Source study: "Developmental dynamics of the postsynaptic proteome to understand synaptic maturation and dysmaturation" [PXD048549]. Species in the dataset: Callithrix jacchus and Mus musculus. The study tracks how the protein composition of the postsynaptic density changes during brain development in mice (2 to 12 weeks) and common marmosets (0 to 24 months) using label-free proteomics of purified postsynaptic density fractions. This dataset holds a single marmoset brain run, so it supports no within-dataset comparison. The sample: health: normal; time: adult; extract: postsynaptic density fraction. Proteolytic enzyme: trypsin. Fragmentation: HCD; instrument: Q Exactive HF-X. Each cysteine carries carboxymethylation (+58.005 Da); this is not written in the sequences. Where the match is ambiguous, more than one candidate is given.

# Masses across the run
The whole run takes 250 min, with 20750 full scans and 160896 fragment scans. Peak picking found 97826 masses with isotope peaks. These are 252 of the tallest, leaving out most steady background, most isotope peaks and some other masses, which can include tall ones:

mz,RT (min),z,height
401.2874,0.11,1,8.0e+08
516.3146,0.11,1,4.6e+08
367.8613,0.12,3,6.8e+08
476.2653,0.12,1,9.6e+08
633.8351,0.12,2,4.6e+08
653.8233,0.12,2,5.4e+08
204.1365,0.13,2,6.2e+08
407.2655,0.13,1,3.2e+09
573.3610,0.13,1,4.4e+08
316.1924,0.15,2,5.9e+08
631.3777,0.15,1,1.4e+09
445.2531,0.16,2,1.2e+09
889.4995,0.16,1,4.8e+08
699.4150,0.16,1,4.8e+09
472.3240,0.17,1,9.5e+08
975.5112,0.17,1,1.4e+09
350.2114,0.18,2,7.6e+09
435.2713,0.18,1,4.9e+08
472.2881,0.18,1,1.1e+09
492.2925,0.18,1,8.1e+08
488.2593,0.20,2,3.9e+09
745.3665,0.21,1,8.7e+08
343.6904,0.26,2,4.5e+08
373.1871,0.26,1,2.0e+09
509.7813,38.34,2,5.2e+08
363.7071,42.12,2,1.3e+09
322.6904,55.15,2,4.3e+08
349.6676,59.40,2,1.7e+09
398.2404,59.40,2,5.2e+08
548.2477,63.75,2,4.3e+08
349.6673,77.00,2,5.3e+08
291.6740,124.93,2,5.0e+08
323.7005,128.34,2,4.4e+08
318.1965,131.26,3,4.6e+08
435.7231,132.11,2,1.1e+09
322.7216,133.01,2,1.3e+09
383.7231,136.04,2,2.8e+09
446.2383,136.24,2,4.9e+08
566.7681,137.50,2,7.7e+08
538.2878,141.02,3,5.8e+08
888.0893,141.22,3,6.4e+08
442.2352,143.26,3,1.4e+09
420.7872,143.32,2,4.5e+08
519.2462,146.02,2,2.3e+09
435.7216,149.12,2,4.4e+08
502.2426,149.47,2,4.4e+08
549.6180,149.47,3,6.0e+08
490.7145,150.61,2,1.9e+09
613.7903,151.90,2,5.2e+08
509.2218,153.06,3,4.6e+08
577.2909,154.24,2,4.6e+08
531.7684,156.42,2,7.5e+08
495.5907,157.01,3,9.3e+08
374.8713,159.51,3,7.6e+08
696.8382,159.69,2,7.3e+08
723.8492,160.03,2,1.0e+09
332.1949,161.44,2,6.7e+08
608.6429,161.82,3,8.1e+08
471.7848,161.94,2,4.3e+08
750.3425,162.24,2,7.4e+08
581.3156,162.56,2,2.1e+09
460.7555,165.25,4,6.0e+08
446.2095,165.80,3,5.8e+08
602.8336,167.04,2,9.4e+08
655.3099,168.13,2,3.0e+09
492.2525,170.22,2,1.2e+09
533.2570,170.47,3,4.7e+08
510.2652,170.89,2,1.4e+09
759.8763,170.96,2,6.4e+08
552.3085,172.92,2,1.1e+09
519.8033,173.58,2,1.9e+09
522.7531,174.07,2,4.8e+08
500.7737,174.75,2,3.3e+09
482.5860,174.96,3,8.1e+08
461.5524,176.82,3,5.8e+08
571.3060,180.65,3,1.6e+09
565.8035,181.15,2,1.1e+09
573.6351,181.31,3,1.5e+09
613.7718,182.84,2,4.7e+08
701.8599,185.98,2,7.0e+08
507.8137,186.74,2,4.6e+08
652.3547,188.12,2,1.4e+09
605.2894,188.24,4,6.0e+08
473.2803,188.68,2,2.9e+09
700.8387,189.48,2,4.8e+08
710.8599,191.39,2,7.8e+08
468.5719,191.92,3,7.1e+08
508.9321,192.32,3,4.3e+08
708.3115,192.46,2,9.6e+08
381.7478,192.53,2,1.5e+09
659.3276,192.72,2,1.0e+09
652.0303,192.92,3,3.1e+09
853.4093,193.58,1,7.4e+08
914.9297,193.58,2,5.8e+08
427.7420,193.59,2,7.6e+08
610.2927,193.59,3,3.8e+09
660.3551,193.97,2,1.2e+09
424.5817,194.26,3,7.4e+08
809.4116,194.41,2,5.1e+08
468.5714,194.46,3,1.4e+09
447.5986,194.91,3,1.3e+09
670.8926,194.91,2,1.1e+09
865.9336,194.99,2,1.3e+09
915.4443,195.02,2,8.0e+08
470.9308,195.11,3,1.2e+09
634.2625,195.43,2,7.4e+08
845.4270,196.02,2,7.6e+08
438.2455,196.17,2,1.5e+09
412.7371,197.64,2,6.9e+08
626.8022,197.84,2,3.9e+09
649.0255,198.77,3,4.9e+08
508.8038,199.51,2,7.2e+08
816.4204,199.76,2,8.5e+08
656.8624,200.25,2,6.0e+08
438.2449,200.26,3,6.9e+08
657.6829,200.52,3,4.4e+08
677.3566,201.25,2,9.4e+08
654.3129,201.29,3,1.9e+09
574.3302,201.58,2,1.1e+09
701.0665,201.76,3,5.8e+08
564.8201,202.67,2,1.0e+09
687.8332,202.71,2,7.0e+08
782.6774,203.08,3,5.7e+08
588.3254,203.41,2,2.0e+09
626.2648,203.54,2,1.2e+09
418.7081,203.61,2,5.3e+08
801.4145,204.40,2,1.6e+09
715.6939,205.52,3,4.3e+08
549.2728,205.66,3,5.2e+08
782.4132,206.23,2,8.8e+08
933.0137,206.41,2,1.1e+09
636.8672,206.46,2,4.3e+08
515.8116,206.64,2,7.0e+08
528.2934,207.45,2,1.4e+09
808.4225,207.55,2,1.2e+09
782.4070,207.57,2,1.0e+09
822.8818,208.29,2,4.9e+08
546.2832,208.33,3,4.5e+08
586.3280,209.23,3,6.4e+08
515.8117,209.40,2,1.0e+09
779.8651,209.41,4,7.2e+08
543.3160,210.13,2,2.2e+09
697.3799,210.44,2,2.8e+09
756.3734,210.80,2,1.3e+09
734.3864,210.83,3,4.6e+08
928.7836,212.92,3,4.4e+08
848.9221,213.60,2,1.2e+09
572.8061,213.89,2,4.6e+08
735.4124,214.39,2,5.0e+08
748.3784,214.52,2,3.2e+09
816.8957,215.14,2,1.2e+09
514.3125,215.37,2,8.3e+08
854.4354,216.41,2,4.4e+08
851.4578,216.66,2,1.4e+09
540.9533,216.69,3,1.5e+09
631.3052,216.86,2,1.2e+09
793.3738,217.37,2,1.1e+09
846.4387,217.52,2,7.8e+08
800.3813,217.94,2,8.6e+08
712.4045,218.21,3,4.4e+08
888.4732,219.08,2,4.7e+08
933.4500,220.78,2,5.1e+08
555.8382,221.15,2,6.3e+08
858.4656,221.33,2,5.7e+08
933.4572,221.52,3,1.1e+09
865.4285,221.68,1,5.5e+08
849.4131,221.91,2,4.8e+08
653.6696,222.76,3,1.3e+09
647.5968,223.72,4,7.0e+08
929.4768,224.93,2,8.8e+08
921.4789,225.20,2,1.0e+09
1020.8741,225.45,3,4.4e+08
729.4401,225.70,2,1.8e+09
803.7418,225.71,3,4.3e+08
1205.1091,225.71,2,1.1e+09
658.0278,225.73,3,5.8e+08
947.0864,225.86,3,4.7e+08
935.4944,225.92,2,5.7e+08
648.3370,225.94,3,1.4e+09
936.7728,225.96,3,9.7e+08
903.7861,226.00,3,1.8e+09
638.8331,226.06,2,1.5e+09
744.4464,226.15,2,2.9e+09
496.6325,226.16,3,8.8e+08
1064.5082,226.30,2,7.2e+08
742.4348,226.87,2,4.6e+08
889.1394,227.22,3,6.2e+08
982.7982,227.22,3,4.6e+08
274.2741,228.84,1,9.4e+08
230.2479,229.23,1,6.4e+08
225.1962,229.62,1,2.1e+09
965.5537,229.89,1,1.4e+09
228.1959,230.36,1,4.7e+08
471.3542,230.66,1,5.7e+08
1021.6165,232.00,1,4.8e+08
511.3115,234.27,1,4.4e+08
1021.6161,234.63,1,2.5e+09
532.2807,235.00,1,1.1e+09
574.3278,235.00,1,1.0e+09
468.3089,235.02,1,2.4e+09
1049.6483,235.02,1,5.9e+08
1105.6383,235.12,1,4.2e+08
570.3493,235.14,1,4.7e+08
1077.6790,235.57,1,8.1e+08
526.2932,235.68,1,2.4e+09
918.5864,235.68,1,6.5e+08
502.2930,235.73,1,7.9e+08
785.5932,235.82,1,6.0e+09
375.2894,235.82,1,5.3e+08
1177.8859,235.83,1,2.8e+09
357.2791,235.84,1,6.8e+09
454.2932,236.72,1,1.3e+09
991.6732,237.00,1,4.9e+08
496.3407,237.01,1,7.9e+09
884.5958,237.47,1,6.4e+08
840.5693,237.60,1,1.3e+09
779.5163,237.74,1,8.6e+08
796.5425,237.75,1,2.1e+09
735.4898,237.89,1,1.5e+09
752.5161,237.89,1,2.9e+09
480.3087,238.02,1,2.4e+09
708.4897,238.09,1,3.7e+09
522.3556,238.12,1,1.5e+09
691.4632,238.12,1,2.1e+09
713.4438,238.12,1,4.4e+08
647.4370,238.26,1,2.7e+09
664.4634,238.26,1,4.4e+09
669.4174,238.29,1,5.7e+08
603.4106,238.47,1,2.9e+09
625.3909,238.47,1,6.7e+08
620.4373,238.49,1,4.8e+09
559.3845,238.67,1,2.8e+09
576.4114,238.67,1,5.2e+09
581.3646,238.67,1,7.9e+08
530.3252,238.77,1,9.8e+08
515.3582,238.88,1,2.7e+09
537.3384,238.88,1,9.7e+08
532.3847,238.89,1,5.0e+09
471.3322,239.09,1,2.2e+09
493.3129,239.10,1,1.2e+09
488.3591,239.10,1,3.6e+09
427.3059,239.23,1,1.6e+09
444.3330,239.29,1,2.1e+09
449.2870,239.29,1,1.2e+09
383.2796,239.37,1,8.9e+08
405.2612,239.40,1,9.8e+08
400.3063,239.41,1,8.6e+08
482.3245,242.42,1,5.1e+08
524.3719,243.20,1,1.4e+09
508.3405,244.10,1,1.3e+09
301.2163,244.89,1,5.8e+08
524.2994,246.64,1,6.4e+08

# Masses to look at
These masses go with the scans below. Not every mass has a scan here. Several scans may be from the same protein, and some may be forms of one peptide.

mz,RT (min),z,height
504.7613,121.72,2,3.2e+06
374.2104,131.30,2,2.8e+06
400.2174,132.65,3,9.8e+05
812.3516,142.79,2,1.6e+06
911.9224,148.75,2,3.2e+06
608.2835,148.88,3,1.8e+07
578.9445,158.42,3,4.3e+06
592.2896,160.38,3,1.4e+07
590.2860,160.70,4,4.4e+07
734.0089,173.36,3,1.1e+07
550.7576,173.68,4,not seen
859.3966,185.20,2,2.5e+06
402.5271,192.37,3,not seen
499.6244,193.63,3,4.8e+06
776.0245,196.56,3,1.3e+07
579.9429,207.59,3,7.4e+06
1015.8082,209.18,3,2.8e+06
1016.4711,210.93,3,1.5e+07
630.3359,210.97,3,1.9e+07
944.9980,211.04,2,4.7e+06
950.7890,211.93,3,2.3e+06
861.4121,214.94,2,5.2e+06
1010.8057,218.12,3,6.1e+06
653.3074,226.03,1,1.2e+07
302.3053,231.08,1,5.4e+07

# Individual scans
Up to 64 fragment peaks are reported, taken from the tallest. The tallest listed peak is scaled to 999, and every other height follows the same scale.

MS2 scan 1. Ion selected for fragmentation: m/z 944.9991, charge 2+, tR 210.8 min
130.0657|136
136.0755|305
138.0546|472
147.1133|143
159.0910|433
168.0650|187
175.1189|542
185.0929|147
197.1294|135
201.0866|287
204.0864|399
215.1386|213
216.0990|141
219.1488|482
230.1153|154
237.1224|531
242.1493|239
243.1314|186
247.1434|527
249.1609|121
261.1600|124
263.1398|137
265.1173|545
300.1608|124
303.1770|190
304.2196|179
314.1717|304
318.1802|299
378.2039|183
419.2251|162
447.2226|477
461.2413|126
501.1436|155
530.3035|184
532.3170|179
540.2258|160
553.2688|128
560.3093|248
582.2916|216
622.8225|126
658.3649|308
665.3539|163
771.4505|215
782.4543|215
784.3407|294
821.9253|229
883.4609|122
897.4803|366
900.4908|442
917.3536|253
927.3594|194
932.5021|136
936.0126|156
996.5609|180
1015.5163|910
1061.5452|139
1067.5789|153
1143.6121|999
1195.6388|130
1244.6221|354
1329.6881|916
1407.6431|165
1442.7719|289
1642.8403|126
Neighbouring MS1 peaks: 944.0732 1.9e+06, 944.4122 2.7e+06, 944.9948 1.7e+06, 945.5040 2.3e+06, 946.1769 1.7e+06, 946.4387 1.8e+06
Assignment: FVAELWKDEIQNIQR [high, 99%]
Peak identities:
m/z 1143.6121: y9
m/z 1329.6881: y10
m/z 1015.5163: y8
m/z 175.1189: y1
m/z 247.1434: b2
m/z 219.1488: a2
m/z 447.2226: b4
m/z 900.4908: y7
m/z 159.0910: imm(W)
m/z 658.3649: y5
m/z 314.1717: internal AEL
m/z 318.1802: b3
m/z 1442.7719: y11
m/z 201.0866: internal AE
m/z 560.3093: b5
m/z 242.1493: internal IQ
m/z 821.9253: y13++
m/z 771.4505: y6
m/z 215.1386: internal EL-CO
m/z 303.1770: y2
m/z 243.1314: internal EL
m/z 530.3035: y4
m/z 665.3539: y10++
m/z 419.2251: a4
m/z 1642.8403: y13
m/z 883.4609: y7-NH3

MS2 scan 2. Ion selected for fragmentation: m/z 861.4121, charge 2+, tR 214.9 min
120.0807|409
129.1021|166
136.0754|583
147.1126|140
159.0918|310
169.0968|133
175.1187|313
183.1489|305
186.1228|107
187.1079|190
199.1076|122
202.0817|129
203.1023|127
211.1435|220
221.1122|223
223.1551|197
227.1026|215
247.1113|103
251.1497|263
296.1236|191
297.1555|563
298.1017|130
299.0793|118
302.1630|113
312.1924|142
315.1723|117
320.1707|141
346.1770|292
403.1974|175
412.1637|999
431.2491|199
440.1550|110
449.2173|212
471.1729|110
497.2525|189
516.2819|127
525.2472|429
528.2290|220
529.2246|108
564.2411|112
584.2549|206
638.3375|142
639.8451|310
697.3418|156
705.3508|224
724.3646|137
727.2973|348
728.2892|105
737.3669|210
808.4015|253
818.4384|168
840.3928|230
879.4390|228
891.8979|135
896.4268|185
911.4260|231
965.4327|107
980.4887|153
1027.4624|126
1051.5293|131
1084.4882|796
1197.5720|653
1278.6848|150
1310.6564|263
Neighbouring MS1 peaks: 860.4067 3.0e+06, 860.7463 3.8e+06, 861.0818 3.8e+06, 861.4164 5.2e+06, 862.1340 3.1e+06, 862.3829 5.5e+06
Assignment: LCHLLGMNVMEFTR [high, 99%]
Peak identities:
m/z 412.1637: b3
m/z 1084.4882: y9
m/z 1197.5720: y10
m/z 525.2472: b4
m/z 120.0807: imm(F)
m/z 175.1187: y1
m/z 1310.6564: y11
m/z 497.2525: a4
m/z 896.4268: y7
m/z 638.3375: b5
m/z 724.3646: y12++
m/z 1027.4624: y8
m/z 247.1113: a2

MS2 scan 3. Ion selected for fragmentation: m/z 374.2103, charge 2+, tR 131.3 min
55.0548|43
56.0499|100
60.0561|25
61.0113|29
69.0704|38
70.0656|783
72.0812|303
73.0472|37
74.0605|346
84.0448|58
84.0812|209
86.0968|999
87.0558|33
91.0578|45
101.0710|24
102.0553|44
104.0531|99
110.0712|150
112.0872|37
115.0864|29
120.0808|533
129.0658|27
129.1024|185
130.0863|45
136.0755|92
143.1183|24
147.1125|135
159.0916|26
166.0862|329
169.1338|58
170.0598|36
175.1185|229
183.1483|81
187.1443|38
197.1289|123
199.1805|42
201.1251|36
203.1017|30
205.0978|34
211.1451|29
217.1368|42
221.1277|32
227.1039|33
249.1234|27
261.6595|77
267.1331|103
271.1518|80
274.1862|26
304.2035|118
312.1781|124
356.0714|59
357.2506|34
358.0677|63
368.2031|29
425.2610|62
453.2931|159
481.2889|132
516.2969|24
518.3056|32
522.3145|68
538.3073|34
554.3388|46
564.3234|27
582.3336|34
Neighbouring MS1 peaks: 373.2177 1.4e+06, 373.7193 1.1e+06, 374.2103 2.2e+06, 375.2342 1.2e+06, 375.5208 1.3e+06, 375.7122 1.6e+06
Assignment: RGGPITF [low, 40%]
Peak identities:
m/z 86.0968: imm(L/I)
m/z 70.0656: imm(P)
m/z 120.0808: imm(F)
m/z 74.0605: imm(T)
m/z 166.0862: y1
m/z 453.2931: a5
m/z 481.2889: b5
m/z 267.1331: y2
m/z 183.1483: internal PI-CO
m/z 271.1518: b3
m/z 554.3388: a6
m/z 112.0872: imm(R-NH3)
m/z 582.3336: b6
m/z 368.2031: b4
m/z 211.1451: internal PI
m/z 564.3234: b6-H2O
m/z 249.1234: y2-H2O

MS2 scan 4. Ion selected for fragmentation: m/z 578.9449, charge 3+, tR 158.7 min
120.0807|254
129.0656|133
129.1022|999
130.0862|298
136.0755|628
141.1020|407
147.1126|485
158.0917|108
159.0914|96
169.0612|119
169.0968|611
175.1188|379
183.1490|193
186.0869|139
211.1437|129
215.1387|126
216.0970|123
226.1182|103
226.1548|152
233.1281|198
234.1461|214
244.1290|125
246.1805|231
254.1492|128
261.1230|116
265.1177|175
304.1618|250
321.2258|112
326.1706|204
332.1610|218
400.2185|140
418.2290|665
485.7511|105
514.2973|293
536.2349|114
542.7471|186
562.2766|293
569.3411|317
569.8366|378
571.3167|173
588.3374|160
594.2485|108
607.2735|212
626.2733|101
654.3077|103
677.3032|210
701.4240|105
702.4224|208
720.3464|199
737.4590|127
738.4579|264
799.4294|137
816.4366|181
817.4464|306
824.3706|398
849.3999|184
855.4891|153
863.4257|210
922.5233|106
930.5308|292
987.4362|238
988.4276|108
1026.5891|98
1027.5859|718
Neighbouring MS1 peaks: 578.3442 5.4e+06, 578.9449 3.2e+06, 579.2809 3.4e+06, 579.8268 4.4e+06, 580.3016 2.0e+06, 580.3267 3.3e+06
Assignment: QGLETDNKELACEVK [high, 99%]
Peak identities:
m/z 129.1022: y1-H2O
m/z 147.1126: y1
m/z 130.0862: y1-NH3
m/z 246.1805: y2
m/z 607.2735: y5
m/z 849.3999: y7
m/z 186.0869: b2
m/z 169.0612: b2-NH3
m/z 536.2349: y4
m/z 158.0917: a2
m/z 654.3077: y11++
m/z 626.2733: b6-H2O

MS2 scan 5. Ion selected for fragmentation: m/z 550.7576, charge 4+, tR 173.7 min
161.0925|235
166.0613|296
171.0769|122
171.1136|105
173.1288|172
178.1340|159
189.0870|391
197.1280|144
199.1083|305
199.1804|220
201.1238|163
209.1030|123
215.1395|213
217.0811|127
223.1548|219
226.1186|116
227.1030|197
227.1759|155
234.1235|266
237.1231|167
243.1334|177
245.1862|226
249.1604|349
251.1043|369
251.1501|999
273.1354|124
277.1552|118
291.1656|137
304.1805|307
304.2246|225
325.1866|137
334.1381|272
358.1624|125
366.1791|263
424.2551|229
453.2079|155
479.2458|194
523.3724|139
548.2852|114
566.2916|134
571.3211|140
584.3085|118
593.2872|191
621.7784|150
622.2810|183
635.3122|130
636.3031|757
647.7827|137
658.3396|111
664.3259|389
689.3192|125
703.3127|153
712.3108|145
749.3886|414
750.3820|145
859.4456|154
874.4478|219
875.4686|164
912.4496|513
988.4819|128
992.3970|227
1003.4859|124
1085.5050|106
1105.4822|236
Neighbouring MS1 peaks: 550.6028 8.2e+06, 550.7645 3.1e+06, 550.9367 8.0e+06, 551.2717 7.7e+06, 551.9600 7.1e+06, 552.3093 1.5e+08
Assignment: HAEQERDELADEIANSTSGK [fairly high, 90%]
Peak identities:
m/z 664.3259: y7
m/z 479.2458: y5
m/z 593.2872: y6
m/z 712.3108: b12++
m/z 647.7827: b11++
m/z 291.1656: y3
m/z 209.1030: b2

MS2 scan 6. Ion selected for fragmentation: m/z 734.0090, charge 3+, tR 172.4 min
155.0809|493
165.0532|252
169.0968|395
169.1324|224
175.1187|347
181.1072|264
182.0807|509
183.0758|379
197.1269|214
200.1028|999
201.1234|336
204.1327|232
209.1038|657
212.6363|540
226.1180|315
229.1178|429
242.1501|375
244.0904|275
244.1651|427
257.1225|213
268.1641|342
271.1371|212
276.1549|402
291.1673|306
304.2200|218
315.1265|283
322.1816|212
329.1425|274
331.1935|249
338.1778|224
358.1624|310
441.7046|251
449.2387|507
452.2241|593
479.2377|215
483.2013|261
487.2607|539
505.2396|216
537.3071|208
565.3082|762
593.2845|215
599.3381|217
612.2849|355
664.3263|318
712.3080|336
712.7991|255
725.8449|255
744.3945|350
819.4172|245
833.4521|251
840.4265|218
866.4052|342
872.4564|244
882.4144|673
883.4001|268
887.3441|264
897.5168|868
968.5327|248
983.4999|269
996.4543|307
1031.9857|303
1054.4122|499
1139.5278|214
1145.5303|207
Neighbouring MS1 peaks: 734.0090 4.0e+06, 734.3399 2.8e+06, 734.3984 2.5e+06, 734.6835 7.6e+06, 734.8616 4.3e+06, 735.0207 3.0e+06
Same neutral mass as scan 5, in a different charge state. Shared peaks include scan 5's b2, b12++, y3, y5, y6 and y7.
Assignment: HAEQERDELADEIANSTSGK [fairly high, 90%]
Peak identities:
m/z 209.1038: b2
m/z 712.3080: b12++
m/z 664.3263: y7
m/z 996.4543: y18++
m/z 291.1673: y3
m/z 1031.9857: y19++
m/z 181.1072: a2
m/z 204.1327: y2
m/z 593.2845: y6
m/z 479.2377: y5

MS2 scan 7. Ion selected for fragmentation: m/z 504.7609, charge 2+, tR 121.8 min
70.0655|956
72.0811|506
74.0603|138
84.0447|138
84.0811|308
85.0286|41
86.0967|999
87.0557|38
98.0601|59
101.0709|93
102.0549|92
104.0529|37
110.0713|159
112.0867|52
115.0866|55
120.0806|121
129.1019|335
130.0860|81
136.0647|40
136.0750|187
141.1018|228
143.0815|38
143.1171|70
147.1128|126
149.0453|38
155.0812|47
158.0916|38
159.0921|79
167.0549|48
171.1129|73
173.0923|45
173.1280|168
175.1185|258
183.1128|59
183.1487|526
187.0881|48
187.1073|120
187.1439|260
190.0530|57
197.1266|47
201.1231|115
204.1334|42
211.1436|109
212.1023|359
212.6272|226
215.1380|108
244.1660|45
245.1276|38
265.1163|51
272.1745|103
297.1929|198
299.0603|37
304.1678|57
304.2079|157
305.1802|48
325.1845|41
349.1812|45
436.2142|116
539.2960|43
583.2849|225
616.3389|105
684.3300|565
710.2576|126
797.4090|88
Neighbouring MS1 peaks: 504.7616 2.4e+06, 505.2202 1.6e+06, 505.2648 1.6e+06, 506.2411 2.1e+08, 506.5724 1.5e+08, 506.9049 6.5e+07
Assignment: GGPITFSSSR [high, 99%]
Peak identities:
m/z 86.0967: imm(L/I)
m/z 70.0655: imm(P)
m/z 684.3300: y6
m/z 212.1023: b3
m/z 175.1185: y1
m/z 583.2849: y5
m/z 297.1929: a4
m/z 74.0603: imm(T)
m/z 120.0806: imm(F)
m/z 436.2142: y4
m/z 797.4090: y7
m/z 112.0867: imm(R-NH3)
m/z 349.1812: y3
m/z 325.1845: b4
m/z 87.0557: a2
m/z 245.1276: y2-NH3
m/z 158.0916: y1-NH3

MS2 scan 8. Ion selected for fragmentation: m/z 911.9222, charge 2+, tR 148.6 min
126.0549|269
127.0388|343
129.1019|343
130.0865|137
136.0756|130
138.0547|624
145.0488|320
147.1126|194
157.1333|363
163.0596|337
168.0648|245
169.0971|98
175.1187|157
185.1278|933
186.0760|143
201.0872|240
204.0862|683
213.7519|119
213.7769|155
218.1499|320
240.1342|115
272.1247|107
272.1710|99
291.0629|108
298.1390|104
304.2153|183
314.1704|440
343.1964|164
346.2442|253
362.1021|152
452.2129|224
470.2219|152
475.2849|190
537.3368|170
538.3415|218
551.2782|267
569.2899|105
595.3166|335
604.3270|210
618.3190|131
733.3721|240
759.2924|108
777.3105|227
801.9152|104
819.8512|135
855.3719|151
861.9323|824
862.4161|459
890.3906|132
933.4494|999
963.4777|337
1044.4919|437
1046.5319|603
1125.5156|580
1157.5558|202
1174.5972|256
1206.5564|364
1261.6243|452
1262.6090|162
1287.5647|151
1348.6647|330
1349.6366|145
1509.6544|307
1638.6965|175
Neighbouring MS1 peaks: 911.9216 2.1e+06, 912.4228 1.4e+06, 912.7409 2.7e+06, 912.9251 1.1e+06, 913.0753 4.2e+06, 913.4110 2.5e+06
Assignment: IAECSSQLAEEEEKAK [high, 99%]
Peak identities:
m/z 933.4494: y8
m/z 185.1278: b2
m/z 1046.5319: y9
m/z 862.4161: y7
m/z 1261.6243: y11
m/z 314.1704: b3
m/z 157.1333: a2
m/z 129.1019: y1-H2O
m/z 1348.6647: y12
m/z 218.1499: y2
m/z 1509.6544: y13
m/z 1174.5972: y10
m/z 346.2442: y3
m/z 201.0872: internal AE
m/z 733.3721: y6
m/z 777.3105: b7
m/z 604.3270: y5
m/z 1157.5558: y10-NH3
m/z 147.1126: y1
m/z 475.2849: y4
m/z 1638.6965: y14
m/z 362.1021: internal AEC
m/z 855.3719: y15++
m/z 130.0865: y1-NH3
m/z 819.8512: y14++
m/z 890.3906: b8
m/z 291.0629: internal EC
m/z 759.2924: b7-H2O

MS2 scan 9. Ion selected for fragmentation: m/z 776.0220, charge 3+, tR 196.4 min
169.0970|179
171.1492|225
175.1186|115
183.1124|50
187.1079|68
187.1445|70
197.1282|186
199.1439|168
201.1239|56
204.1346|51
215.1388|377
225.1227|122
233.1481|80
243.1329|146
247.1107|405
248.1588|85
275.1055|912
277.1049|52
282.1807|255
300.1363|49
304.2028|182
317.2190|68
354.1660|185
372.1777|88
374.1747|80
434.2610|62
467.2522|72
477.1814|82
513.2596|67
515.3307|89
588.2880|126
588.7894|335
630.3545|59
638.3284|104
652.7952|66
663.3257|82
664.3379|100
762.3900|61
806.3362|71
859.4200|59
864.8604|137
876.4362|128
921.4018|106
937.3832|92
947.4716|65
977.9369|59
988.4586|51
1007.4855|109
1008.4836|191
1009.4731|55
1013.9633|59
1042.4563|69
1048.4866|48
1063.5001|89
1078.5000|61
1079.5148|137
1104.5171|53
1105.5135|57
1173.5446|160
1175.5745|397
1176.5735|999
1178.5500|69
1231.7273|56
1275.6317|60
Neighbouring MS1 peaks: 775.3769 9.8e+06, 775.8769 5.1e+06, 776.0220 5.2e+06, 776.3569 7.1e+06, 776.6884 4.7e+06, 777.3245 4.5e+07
Assignment: EIELLCQEHGQENDDLVQR [high, 99%]
Peak identities:
m/z 215.1388: a2
m/z 354.1660: b3-H2O
m/z 1173.5446: y10
m/z 243.1329: b2
m/z 864.8604: y14++
m/z 225.1227: b2-H2O
m/z 175.1186: y1
m/z 921.4018: y15++
m/z 515.3307: y4
m/z 372.1777: b3
m/z 467.2522: b4-H2O
m/z 1042.4563: y17++
m/z 859.4200: y7
m/z 630.3545: y5
m/z 977.9369: y16++
m/z 988.4586: y8
Further peaks fit a co-eluting peptide: LCVPAMNVNDSVTK, 2+, precursor 774.87. Ions: y2 248.1588, b2 275.1055, b3 374.1747, y4 434.2610, y6 663.3257, y7 762.3900, y8 876.4362

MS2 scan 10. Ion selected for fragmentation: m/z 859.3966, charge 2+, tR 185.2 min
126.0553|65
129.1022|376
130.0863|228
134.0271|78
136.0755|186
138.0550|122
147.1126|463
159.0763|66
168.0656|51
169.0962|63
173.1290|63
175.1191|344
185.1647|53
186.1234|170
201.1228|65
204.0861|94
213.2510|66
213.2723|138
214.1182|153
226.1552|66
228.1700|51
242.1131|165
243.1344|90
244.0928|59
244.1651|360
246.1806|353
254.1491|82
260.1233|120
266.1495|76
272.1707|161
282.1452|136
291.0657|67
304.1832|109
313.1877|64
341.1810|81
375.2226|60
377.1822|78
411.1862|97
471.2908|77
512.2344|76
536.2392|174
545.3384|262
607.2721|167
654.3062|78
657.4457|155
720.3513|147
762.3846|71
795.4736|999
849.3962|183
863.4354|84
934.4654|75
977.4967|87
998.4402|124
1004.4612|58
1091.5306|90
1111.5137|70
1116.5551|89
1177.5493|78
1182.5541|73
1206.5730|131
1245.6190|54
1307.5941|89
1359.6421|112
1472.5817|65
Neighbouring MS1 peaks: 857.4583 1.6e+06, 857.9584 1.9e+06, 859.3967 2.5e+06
Relative to scan 4, this peptide measures about 17.03 Da lighter. The peaks in common include scan 4's y1, y2, y4, y5, y7 and y11++.
Assignment: (-17.03)-QGLETDNKELACEVK [fairly high, 90%]
Peak identities:
m/z 147.1126: y1
m/z 129.1022: y1-H2O
m/z 246.1806: y2
m/z 130.0863: y1-NH3
m/z 849.3962: y7
m/z 536.2392: y4
m/z 607.2721: y5
m/z 720.3513: y6
m/z 282.1452: b3
m/z 1206.5730: y10
m/z 998.4402: b9
m/z 411.1862: b4
m/z 1091.5306: y9
m/z 1307.5941: y11
m/z 977.4967: y8
m/z 254.1491: a3
m/z 654.3062: y11++
m/z 512.2344: b5
m/z 1182.5541: b11
m/z 1111.5137: b10
m/z 375.2226: y3
m/z 228.1700: y2-H2O

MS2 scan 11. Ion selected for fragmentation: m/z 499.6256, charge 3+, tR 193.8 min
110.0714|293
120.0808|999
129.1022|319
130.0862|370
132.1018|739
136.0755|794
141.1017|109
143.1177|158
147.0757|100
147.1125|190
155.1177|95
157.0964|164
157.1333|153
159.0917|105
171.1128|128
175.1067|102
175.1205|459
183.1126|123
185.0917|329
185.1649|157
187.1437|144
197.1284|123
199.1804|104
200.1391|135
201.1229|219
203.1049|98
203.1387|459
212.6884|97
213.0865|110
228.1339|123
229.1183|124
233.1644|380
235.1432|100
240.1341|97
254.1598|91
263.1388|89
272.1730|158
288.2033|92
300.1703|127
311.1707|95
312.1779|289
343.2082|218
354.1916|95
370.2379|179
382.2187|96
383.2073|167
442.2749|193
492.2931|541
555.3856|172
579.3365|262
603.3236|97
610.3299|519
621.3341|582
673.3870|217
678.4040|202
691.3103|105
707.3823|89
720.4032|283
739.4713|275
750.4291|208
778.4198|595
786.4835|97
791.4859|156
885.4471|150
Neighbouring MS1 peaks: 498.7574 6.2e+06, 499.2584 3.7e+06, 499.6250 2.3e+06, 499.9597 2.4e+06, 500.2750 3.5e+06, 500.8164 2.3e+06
Assignment: no reliable match

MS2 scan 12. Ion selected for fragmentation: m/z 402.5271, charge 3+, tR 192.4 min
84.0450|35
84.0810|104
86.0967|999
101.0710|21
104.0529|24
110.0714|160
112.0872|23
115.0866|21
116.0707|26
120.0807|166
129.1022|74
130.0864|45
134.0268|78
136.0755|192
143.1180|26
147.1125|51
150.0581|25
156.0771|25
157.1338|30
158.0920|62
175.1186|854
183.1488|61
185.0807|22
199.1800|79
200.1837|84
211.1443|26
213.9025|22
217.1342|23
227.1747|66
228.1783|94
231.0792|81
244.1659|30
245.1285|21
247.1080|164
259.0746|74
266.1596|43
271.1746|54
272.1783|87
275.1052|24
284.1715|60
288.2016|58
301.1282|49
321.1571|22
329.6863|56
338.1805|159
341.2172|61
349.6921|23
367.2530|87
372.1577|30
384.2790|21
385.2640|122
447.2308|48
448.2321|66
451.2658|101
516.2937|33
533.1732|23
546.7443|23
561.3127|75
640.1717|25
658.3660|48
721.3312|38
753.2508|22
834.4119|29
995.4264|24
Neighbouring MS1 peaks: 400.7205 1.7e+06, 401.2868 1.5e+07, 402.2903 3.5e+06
Assignment: LPCLCIYHK [high, 99%]
Peak identities:
m/z 86.0967: imm(L/I)
m/z 136.0755: imm(Y)
m/z 110.0714: imm(H)
m/z 84.0810: imm(K-NH3)
m/z 129.1022: y1-H2O
m/z 183.1488: a2
m/z 284.1715: y2
m/z 147.1125: y1
m/z 447.2308: y3
m/z 130.0864: y1-NH3
m/z 266.1596: y2-H2O
m/z 721.3312: y5
m/z 372.1577: b3
m/z 834.4119: y6
m/z 211.1443: b2
m/z 995.4264: y7
m/z 546.7443: y8++
m/z 533.1732: internal PCLC

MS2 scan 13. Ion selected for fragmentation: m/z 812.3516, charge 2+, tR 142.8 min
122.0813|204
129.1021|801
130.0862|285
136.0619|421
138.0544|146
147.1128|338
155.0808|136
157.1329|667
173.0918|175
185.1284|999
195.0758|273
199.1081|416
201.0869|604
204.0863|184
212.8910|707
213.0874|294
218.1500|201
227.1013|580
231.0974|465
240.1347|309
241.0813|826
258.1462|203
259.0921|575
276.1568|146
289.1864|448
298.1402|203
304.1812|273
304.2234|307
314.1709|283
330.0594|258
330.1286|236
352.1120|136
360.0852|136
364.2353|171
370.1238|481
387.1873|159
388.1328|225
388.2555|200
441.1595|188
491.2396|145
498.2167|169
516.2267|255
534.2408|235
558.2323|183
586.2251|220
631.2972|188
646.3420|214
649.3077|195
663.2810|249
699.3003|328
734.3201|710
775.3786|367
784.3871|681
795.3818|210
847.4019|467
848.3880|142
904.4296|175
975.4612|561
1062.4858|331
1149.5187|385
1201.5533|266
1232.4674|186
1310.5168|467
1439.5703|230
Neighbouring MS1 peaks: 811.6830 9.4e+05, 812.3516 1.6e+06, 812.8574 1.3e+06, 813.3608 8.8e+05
Relative to scan 8, this peptide measures about 199.14 Da lighter. Shared peaks include scan 8's b2, b3 and y1. Shifted by that mass: that scan's y6 to 534.2408 (y4 here), y7 to 663.2810 (y5 here), y8 to 734.3201 (y6 here), y9 to 847.4019 (y7 here), y10 to 975.4612 (y8 here).
Assignment: IAECSSQLAEEEEK [fairly high, 90%]
Peak identities:
m/z 185.1284: b2
m/z 129.1021: y1-H2O
m/z 734.3201: y6
m/z 157.1329: a2
m/z 975.4612: y8
m/z 370.1238: internal EEE-H2O
m/z 847.4019: y7
m/z 1149.5187: y10
m/z 147.1128: y1
m/z 1062.4858: y9
m/z 130.0862: y1-NH3
m/z 314.1709: b3
m/z 516.2267: y4-H2O
m/z 663.2810: y5
m/z 330.1286: internal AEE
m/z 534.2408: y4
m/z 1439.5703: y12
m/z 388.1328: internal EEE
m/z 258.1462: y2-H2O
m/z 387.1873: y3-H2O
m/z 276.1568: y2

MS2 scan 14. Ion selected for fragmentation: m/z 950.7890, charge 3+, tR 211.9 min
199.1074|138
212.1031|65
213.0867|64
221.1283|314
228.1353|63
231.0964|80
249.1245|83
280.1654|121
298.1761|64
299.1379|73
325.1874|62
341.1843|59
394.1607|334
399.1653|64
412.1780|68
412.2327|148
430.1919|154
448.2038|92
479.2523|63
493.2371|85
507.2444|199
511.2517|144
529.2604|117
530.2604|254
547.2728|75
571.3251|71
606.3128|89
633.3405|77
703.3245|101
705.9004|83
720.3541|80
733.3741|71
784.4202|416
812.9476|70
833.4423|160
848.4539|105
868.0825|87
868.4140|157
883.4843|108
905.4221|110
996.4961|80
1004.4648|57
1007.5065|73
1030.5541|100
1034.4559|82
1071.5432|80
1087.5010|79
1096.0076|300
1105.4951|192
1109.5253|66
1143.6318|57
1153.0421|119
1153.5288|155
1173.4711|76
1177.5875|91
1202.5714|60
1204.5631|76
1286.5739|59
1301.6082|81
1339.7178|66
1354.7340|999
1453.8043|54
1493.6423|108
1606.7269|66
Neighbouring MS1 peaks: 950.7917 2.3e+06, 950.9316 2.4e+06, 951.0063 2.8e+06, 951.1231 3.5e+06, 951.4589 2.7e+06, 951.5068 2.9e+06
Assignment: TFPTVNPSTGEIICQVAEGDKEDVDK [fairly high, 90%]
Peak identities:
m/z 221.1283: a2
m/z 1096.0076: y20++
m/z 1105.4951: y10
m/z 868.4140: y24+++ isotope
m/z 430.1919: internal EGDK
m/z 280.1654: internal PTV-H2O
m/z 1153.0421: y21++
m/z 905.4221: y8
m/z 1493.6423: y13
m/z 868.0825: y24+++
m/z 249.1245: b2
m/z 1034.4559: y9
m/z 1301.6082: y24++
m/z 1087.5010: y10-H2O
m/z 1204.5631: y11
m/z 733.3741: y6
m/z 1606.7269: y14
m/z 298.1761: internal PTV
m/z 1202.5714: y22++
m/z 1286.5739: b24-NH3++

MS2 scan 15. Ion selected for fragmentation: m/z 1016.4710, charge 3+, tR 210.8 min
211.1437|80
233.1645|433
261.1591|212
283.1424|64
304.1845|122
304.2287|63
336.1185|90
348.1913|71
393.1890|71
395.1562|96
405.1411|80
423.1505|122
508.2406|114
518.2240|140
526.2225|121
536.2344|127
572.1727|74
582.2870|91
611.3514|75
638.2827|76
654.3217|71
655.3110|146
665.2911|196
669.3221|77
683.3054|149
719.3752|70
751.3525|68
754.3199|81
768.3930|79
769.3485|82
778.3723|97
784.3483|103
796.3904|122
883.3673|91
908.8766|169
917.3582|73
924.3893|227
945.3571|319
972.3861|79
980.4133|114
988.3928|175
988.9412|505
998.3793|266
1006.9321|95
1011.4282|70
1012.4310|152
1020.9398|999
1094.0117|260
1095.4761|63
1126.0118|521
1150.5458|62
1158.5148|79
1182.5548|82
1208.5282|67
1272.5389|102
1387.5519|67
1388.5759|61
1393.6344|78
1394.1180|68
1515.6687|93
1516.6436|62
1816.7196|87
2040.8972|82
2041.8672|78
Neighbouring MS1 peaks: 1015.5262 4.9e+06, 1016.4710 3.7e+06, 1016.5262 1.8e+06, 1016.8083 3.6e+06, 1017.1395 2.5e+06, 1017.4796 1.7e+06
Assignment: FLSN(+0.98)GYIPIPGQQDKDNFQETMEAM(+15.99)R at M+1 [fairly high, 90%]
Peak identities:
m/z 1020.9398: y17++
m/z 1126.0118: y19++
m/z 988.9412: y17-CH4SO++
m/z 233.1645: a2
m/z 1094.0117: y19-CH4SO++
m/z 261.1591: b2
m/z 665.2911: b6-H2O
m/z 1012.4310: y17-NH3++
m/z 683.3054: b6
m/z 655.3110: a6
m/z 423.1505: internal SN(+0.98)GY
m/z 796.3904: b7
m/z 1272.5389: y10
m/z 778.3723: b7-H2O
m/z 1515.6687: y12
m/z 883.3673: y7
m/z 336.1185: internal N(+0.98)GY
m/z 2040.8972: y17
m/z 1182.5548: y20++
m/z 754.3199: y6
m/z 211.1437: internal IP
m/z 1158.5148: y9
m/z 768.3930: a7
m/z 1393.6344: y24++
m/z 348.1913: b3
m/z 393.1890: y3
m/z 654.3217: internal PGQQDK
m/z 1011.4282: y8
m/z 1387.5519: y11
m/z 283.1424: internal PGQ

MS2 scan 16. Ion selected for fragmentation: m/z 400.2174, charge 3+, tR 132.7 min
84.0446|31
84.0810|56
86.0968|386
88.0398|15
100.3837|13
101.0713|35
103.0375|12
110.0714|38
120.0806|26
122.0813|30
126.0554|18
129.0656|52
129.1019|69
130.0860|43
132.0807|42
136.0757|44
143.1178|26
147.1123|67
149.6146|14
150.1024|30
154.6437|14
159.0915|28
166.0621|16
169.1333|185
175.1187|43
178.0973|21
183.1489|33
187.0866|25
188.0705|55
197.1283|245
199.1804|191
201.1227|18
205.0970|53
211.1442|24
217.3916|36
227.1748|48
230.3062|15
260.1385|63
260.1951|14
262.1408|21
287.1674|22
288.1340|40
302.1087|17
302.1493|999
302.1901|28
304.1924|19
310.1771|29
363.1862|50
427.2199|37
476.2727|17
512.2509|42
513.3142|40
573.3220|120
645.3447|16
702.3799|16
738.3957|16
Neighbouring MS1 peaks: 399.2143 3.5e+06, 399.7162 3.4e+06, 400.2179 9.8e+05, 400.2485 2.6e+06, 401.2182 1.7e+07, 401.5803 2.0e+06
Assignment: no confident match

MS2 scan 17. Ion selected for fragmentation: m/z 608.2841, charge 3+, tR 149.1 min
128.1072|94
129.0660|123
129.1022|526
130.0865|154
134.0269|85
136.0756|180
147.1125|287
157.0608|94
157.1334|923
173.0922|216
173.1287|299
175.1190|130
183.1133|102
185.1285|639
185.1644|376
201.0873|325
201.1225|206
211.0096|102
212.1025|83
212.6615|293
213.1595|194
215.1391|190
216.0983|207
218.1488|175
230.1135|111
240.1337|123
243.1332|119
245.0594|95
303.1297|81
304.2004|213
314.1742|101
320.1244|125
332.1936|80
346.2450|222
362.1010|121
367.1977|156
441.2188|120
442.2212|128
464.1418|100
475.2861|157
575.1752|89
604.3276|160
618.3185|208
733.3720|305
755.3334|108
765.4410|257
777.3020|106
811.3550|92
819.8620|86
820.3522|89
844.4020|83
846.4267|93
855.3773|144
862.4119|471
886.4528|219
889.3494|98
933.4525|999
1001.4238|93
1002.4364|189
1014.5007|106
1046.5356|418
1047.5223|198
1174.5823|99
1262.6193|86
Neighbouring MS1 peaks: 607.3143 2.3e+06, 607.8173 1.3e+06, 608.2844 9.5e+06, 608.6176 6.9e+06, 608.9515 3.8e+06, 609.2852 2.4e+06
The same neutral mass as scan 8, in a different charge state and at about the same time. Recurring here: scan 8's y5, y6, y7, y8, y9, y10, y14++ and y15++.
Assignment: IAECSSQLAEEEEKAK [high, 99%]
Peak identities:
m/z 933.4525: y8
m/z 157.1334: a2
m/z 185.1285: b2
m/z 129.1022: y1-H2O
m/z 862.4119: y7
m/z 1046.5356: y9
m/z 201.0873: internal AE
m/z 733.3720: y6
m/z 147.1125: y1
m/z 346.2450: y3
m/z 173.0922: internal AE-CO
m/z 216.0983: internal SQ
m/z 201.1225: y2-NH3
m/z 218.1488: y2
m/z 604.3276: y5
m/z 475.2861: y4
m/z 130.0865: y1-NH3
m/z 855.3773: y15++
m/z 362.1010: internal AEC
m/z 755.3334: y13++
m/z 777.3020: b7
m/z 314.1742: b3
m/z 464.1418: internal CSSQ
m/z 1174.5823: y10
m/z 811.3550: y14-NH3++
m/z 819.8620: y14++
m/z 844.4020: y7-H2O
m/z 303.1297: internal SSQ

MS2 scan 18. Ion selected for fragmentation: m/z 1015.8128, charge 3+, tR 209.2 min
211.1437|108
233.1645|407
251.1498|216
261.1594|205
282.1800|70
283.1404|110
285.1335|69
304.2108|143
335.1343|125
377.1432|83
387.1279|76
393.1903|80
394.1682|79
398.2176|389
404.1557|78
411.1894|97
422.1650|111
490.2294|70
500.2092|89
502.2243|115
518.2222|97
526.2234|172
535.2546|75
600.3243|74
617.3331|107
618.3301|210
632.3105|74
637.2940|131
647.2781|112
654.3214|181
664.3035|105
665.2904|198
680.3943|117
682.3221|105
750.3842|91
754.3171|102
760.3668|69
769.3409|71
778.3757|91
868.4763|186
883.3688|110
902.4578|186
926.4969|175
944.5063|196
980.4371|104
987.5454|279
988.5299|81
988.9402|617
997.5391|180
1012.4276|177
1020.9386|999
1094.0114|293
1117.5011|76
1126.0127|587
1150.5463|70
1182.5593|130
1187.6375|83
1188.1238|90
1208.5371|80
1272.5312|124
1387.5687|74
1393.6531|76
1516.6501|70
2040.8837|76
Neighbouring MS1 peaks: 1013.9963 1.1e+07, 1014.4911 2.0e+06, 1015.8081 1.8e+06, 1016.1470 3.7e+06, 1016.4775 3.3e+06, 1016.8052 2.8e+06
Assignment: FLSNGYIPIPGQQDKDNFQETMEAM(+15.99)R [medium, 80%]; else FLSNGYIPIPGQQDKDNFQETM(+15.99)EAMR [very low, 10%]
Same sequence; the site is what is uncertain.
Peak identities for the leading candidate:
m/z 1020.9386: y17++
m/z 988.9402: y17-CH4SO++
m/z 1126.0127: y19++
m/z 233.1645: a2
m/z 1094.0114: y19-CH4SO++
m/z 987.5454: b9-H2O
m/z 261.1594: b2
m/z 665.2904: b6-NH3
m/z 654.3214: internal PGQQDK
m/z 1012.4276: y17-NH3++
m/z 526.2234: internal PGQQD
m/z 1182.5593: y20++
m/z 335.1343: internal NGY
m/z 1272.5312: y10
m/z 502.2243: b5-NH3
m/z 422.1650: internal SNGY
m/z 283.1404: internal PGQ
m/z 883.3688: y7
m/z 211.1437: internal IP
m/z 664.3035: b6-H2O
m/z 682.3221: b6
m/z 754.3171: y6
m/z 778.3757: b7-NH3
m/z 988.5299: b9-NH3
m/z 393.1903: y3
m/z 1208.5371: y10-CH4SO
m/z 1117.5011: y19-NH3++
m/z 2040.8837: y17
m/z 1387.5687: y11

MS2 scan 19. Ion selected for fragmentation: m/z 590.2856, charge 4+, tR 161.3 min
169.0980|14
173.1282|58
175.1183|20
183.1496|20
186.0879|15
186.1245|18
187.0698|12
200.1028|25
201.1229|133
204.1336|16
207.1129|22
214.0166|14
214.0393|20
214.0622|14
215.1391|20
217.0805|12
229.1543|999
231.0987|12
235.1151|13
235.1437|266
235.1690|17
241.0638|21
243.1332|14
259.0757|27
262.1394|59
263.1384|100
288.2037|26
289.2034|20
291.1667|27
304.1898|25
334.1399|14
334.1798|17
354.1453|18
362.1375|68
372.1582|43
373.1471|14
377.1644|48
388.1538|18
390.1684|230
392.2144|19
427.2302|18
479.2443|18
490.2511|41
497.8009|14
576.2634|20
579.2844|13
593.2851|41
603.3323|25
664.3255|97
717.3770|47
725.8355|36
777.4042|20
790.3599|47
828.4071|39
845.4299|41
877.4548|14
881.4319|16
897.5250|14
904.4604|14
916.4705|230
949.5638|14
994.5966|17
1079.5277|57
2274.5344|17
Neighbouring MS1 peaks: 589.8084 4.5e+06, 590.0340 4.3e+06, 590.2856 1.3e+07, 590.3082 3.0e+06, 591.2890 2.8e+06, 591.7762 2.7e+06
Assignment: RHAEQERDELADEIANSTSGK at M+2 [fairly high, 90%]
Peak identities:
m/z 664.3255: y7
m/z 790.3599: b13++
m/z 593.2851: y6
m/z 725.8355: b12++
m/z 291.1667: y3
m/z 576.2634: b9++
m/z 777.4042: y8
m/z 392.2144: y4
m/z 186.1245: y2-H2O
m/z 479.2443: y5
m/z 204.1336: y2

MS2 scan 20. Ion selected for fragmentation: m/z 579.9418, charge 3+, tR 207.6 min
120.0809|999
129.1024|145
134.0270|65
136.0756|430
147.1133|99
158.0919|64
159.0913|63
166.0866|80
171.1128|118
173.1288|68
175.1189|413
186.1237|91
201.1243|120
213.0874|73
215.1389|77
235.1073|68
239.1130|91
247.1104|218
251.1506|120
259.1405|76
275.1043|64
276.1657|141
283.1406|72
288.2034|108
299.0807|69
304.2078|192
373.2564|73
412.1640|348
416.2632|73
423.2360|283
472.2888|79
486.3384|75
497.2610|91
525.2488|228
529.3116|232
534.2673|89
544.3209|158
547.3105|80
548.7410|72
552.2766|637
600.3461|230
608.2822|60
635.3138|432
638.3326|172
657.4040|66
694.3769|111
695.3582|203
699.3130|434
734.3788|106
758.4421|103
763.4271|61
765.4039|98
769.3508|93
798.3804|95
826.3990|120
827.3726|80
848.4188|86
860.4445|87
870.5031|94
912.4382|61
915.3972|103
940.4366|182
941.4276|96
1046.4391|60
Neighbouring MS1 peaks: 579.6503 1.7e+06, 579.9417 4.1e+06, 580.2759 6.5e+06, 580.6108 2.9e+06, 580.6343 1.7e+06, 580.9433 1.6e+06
Relative to scan 2, the neutral mass is about 15.99 Da heavier. Recurring here: scan 2's b3, b4, b5 and y1.
Assignment: LCHLLGMNVM(+15.99)EFTR [high, 99%]
Peak identities:
m/z 120.0809: imm(F)
m/z 552.2766: y4
m/z 699.3130: y5
m/z 635.3138: y5-CH4SO
m/z 175.1189: y1
m/z 412.1640: b3
m/z 423.2360: y3
m/z 525.2488: b4
m/z 247.1104: a2
m/z 695.3582: b6
m/z 940.4366: b8
m/z 638.3326: b5
m/z 276.1657: y2
m/z 251.1506: internal HL
m/z 826.3990: b7
m/z 171.1128: internal LG
m/z 734.3788: y6-CH4SO
m/z 798.3804: y6
m/z 534.2673: y4-H2O
m/z 259.1405: y2-NH3
m/z 299.0807: internal CH
m/z 275.1043: b2
m/z 158.0919: y1-NH3
m/z 912.4382: a8

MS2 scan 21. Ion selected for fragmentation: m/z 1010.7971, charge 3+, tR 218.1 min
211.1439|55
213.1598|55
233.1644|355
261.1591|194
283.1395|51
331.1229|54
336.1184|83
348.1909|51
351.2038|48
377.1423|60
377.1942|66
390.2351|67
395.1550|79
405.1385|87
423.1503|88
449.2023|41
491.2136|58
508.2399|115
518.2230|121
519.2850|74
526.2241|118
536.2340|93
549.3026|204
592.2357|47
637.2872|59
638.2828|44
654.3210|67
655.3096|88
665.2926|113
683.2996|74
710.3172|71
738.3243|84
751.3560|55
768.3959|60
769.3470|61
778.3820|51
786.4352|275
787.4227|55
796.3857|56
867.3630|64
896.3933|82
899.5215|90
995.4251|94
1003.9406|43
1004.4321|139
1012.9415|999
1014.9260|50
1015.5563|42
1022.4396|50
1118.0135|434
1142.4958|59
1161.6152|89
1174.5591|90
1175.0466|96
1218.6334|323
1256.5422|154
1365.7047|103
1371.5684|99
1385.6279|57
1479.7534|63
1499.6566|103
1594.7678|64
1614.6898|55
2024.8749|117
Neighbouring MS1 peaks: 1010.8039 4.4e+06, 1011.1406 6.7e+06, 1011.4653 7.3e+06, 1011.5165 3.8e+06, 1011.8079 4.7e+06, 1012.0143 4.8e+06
Assignment: FLSN(+0.98)GYIPIPGQQDKDNFQETMEAMR [fairly high, 85%]
Peak identities:
m/z 1012.9415: y17++
m/z 1118.0135: y19++
m/z 233.1644: a2
m/z 261.1591: b2
m/z 1256.5422: y10
m/z 1004.4321: y17-NH3++
m/z 526.2241: internal PGQQD
m/z 2024.8749: y17
m/z 665.2926: b6-H2O
m/z 1499.6566: y12
m/z 1371.5684: y11
m/z 995.4251: y8
m/z 1174.5591: y20++
m/z 423.1503: internal SN(+0.98)GY
m/z 655.3096: a6
m/z 738.3243: y6
m/z 336.1184: internal N(+0.98)GY
m/z 683.2996: b6
m/z 654.3210: internal PGQQDK
m/z 377.1942: y3
m/z 867.3630: y7
m/z 768.3959: a7
m/z 377.1423: internal DNF
m/z 1142.4958: y9
m/z 637.2872: y5
m/z 1385.6279: y24++
m/z 796.3857: b7
m/z 1614.6898: y13
m/z 211.1439: internal IP
m/z 348.1909: b3
m/z 283.1395: internal PGQ
m/z 778.3820: b7-H2O
m/z 1003.9406: y17-H2O++
m/z 449.2023: internal N(+0.98)GYI

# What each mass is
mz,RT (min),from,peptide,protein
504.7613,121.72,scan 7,GGPITFSSSR,MYH10
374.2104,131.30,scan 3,RGGPITF (only a guess),"MYH10, if the peptide is right"
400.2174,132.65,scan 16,unknown,-
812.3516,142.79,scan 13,IAECSSQLAEEEEK,MYH10
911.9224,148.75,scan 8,IAECSSQLAEEEEKAK,MYH10
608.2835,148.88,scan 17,IAECSSQLAEEEEKAK,MYH10
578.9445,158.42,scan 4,QGLETDNKELACEVK,MYH10
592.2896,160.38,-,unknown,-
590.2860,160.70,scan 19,RHAEQERDELADEIANSTSGK at M+2,MYH10
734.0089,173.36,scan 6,HAEQERDELADEIANSTSGK,MYH10
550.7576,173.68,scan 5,HAEQERDELADEIANSTSGK,MYH10
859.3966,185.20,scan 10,(-17.03)-QGLETDNKELACEVK,MYH10
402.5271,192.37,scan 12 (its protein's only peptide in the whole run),LPCLCIYHK,Znrf1 (or a close relative) (rests on one peptide)
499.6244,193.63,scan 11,unknown,-
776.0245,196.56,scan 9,EIELLCQEHGQENDDLVQR,Mapre2
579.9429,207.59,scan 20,LCHLLGMNVM(+15.99)EFTR,MYH10
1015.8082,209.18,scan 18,FLSNGYIPIPGQQDKDNFQETMEAM(+15.99)R (site uncertain),MYH10
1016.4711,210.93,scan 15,FLSN(+0.98)GYIPIPGQQDKDNFQETMEAM(+15.99)R at M+1,MYH10
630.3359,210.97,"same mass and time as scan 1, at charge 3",FVAELWKDEIQNIQR,MYH10
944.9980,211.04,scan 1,FVAELWKDEIQNIQR,MYH10
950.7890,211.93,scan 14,TFPTVNPSTGEIICQVAEGDKEDVDK,ALDH2
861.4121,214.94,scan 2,LCHLLGMNVMEFTR,MYH10
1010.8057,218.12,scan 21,FLSN(+0.98)GYIPIPGQQDKDNFQETMEAMR,MYH10
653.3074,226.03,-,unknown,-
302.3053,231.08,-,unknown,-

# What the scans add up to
- Scans 1, 2, 4, 5, 6, 7, 8, 10, 13, 15, 17, 18, 19, 20 and 21: 9 peptides of Myosin-10 (MYH10, F7I9C3). These scans cover residues 309-334, 381-394, 614-628, 1029-1044, 1248-1262, 1725-1745 and 1952-1961 of its 1997 residues. Scan 3 may belong here too.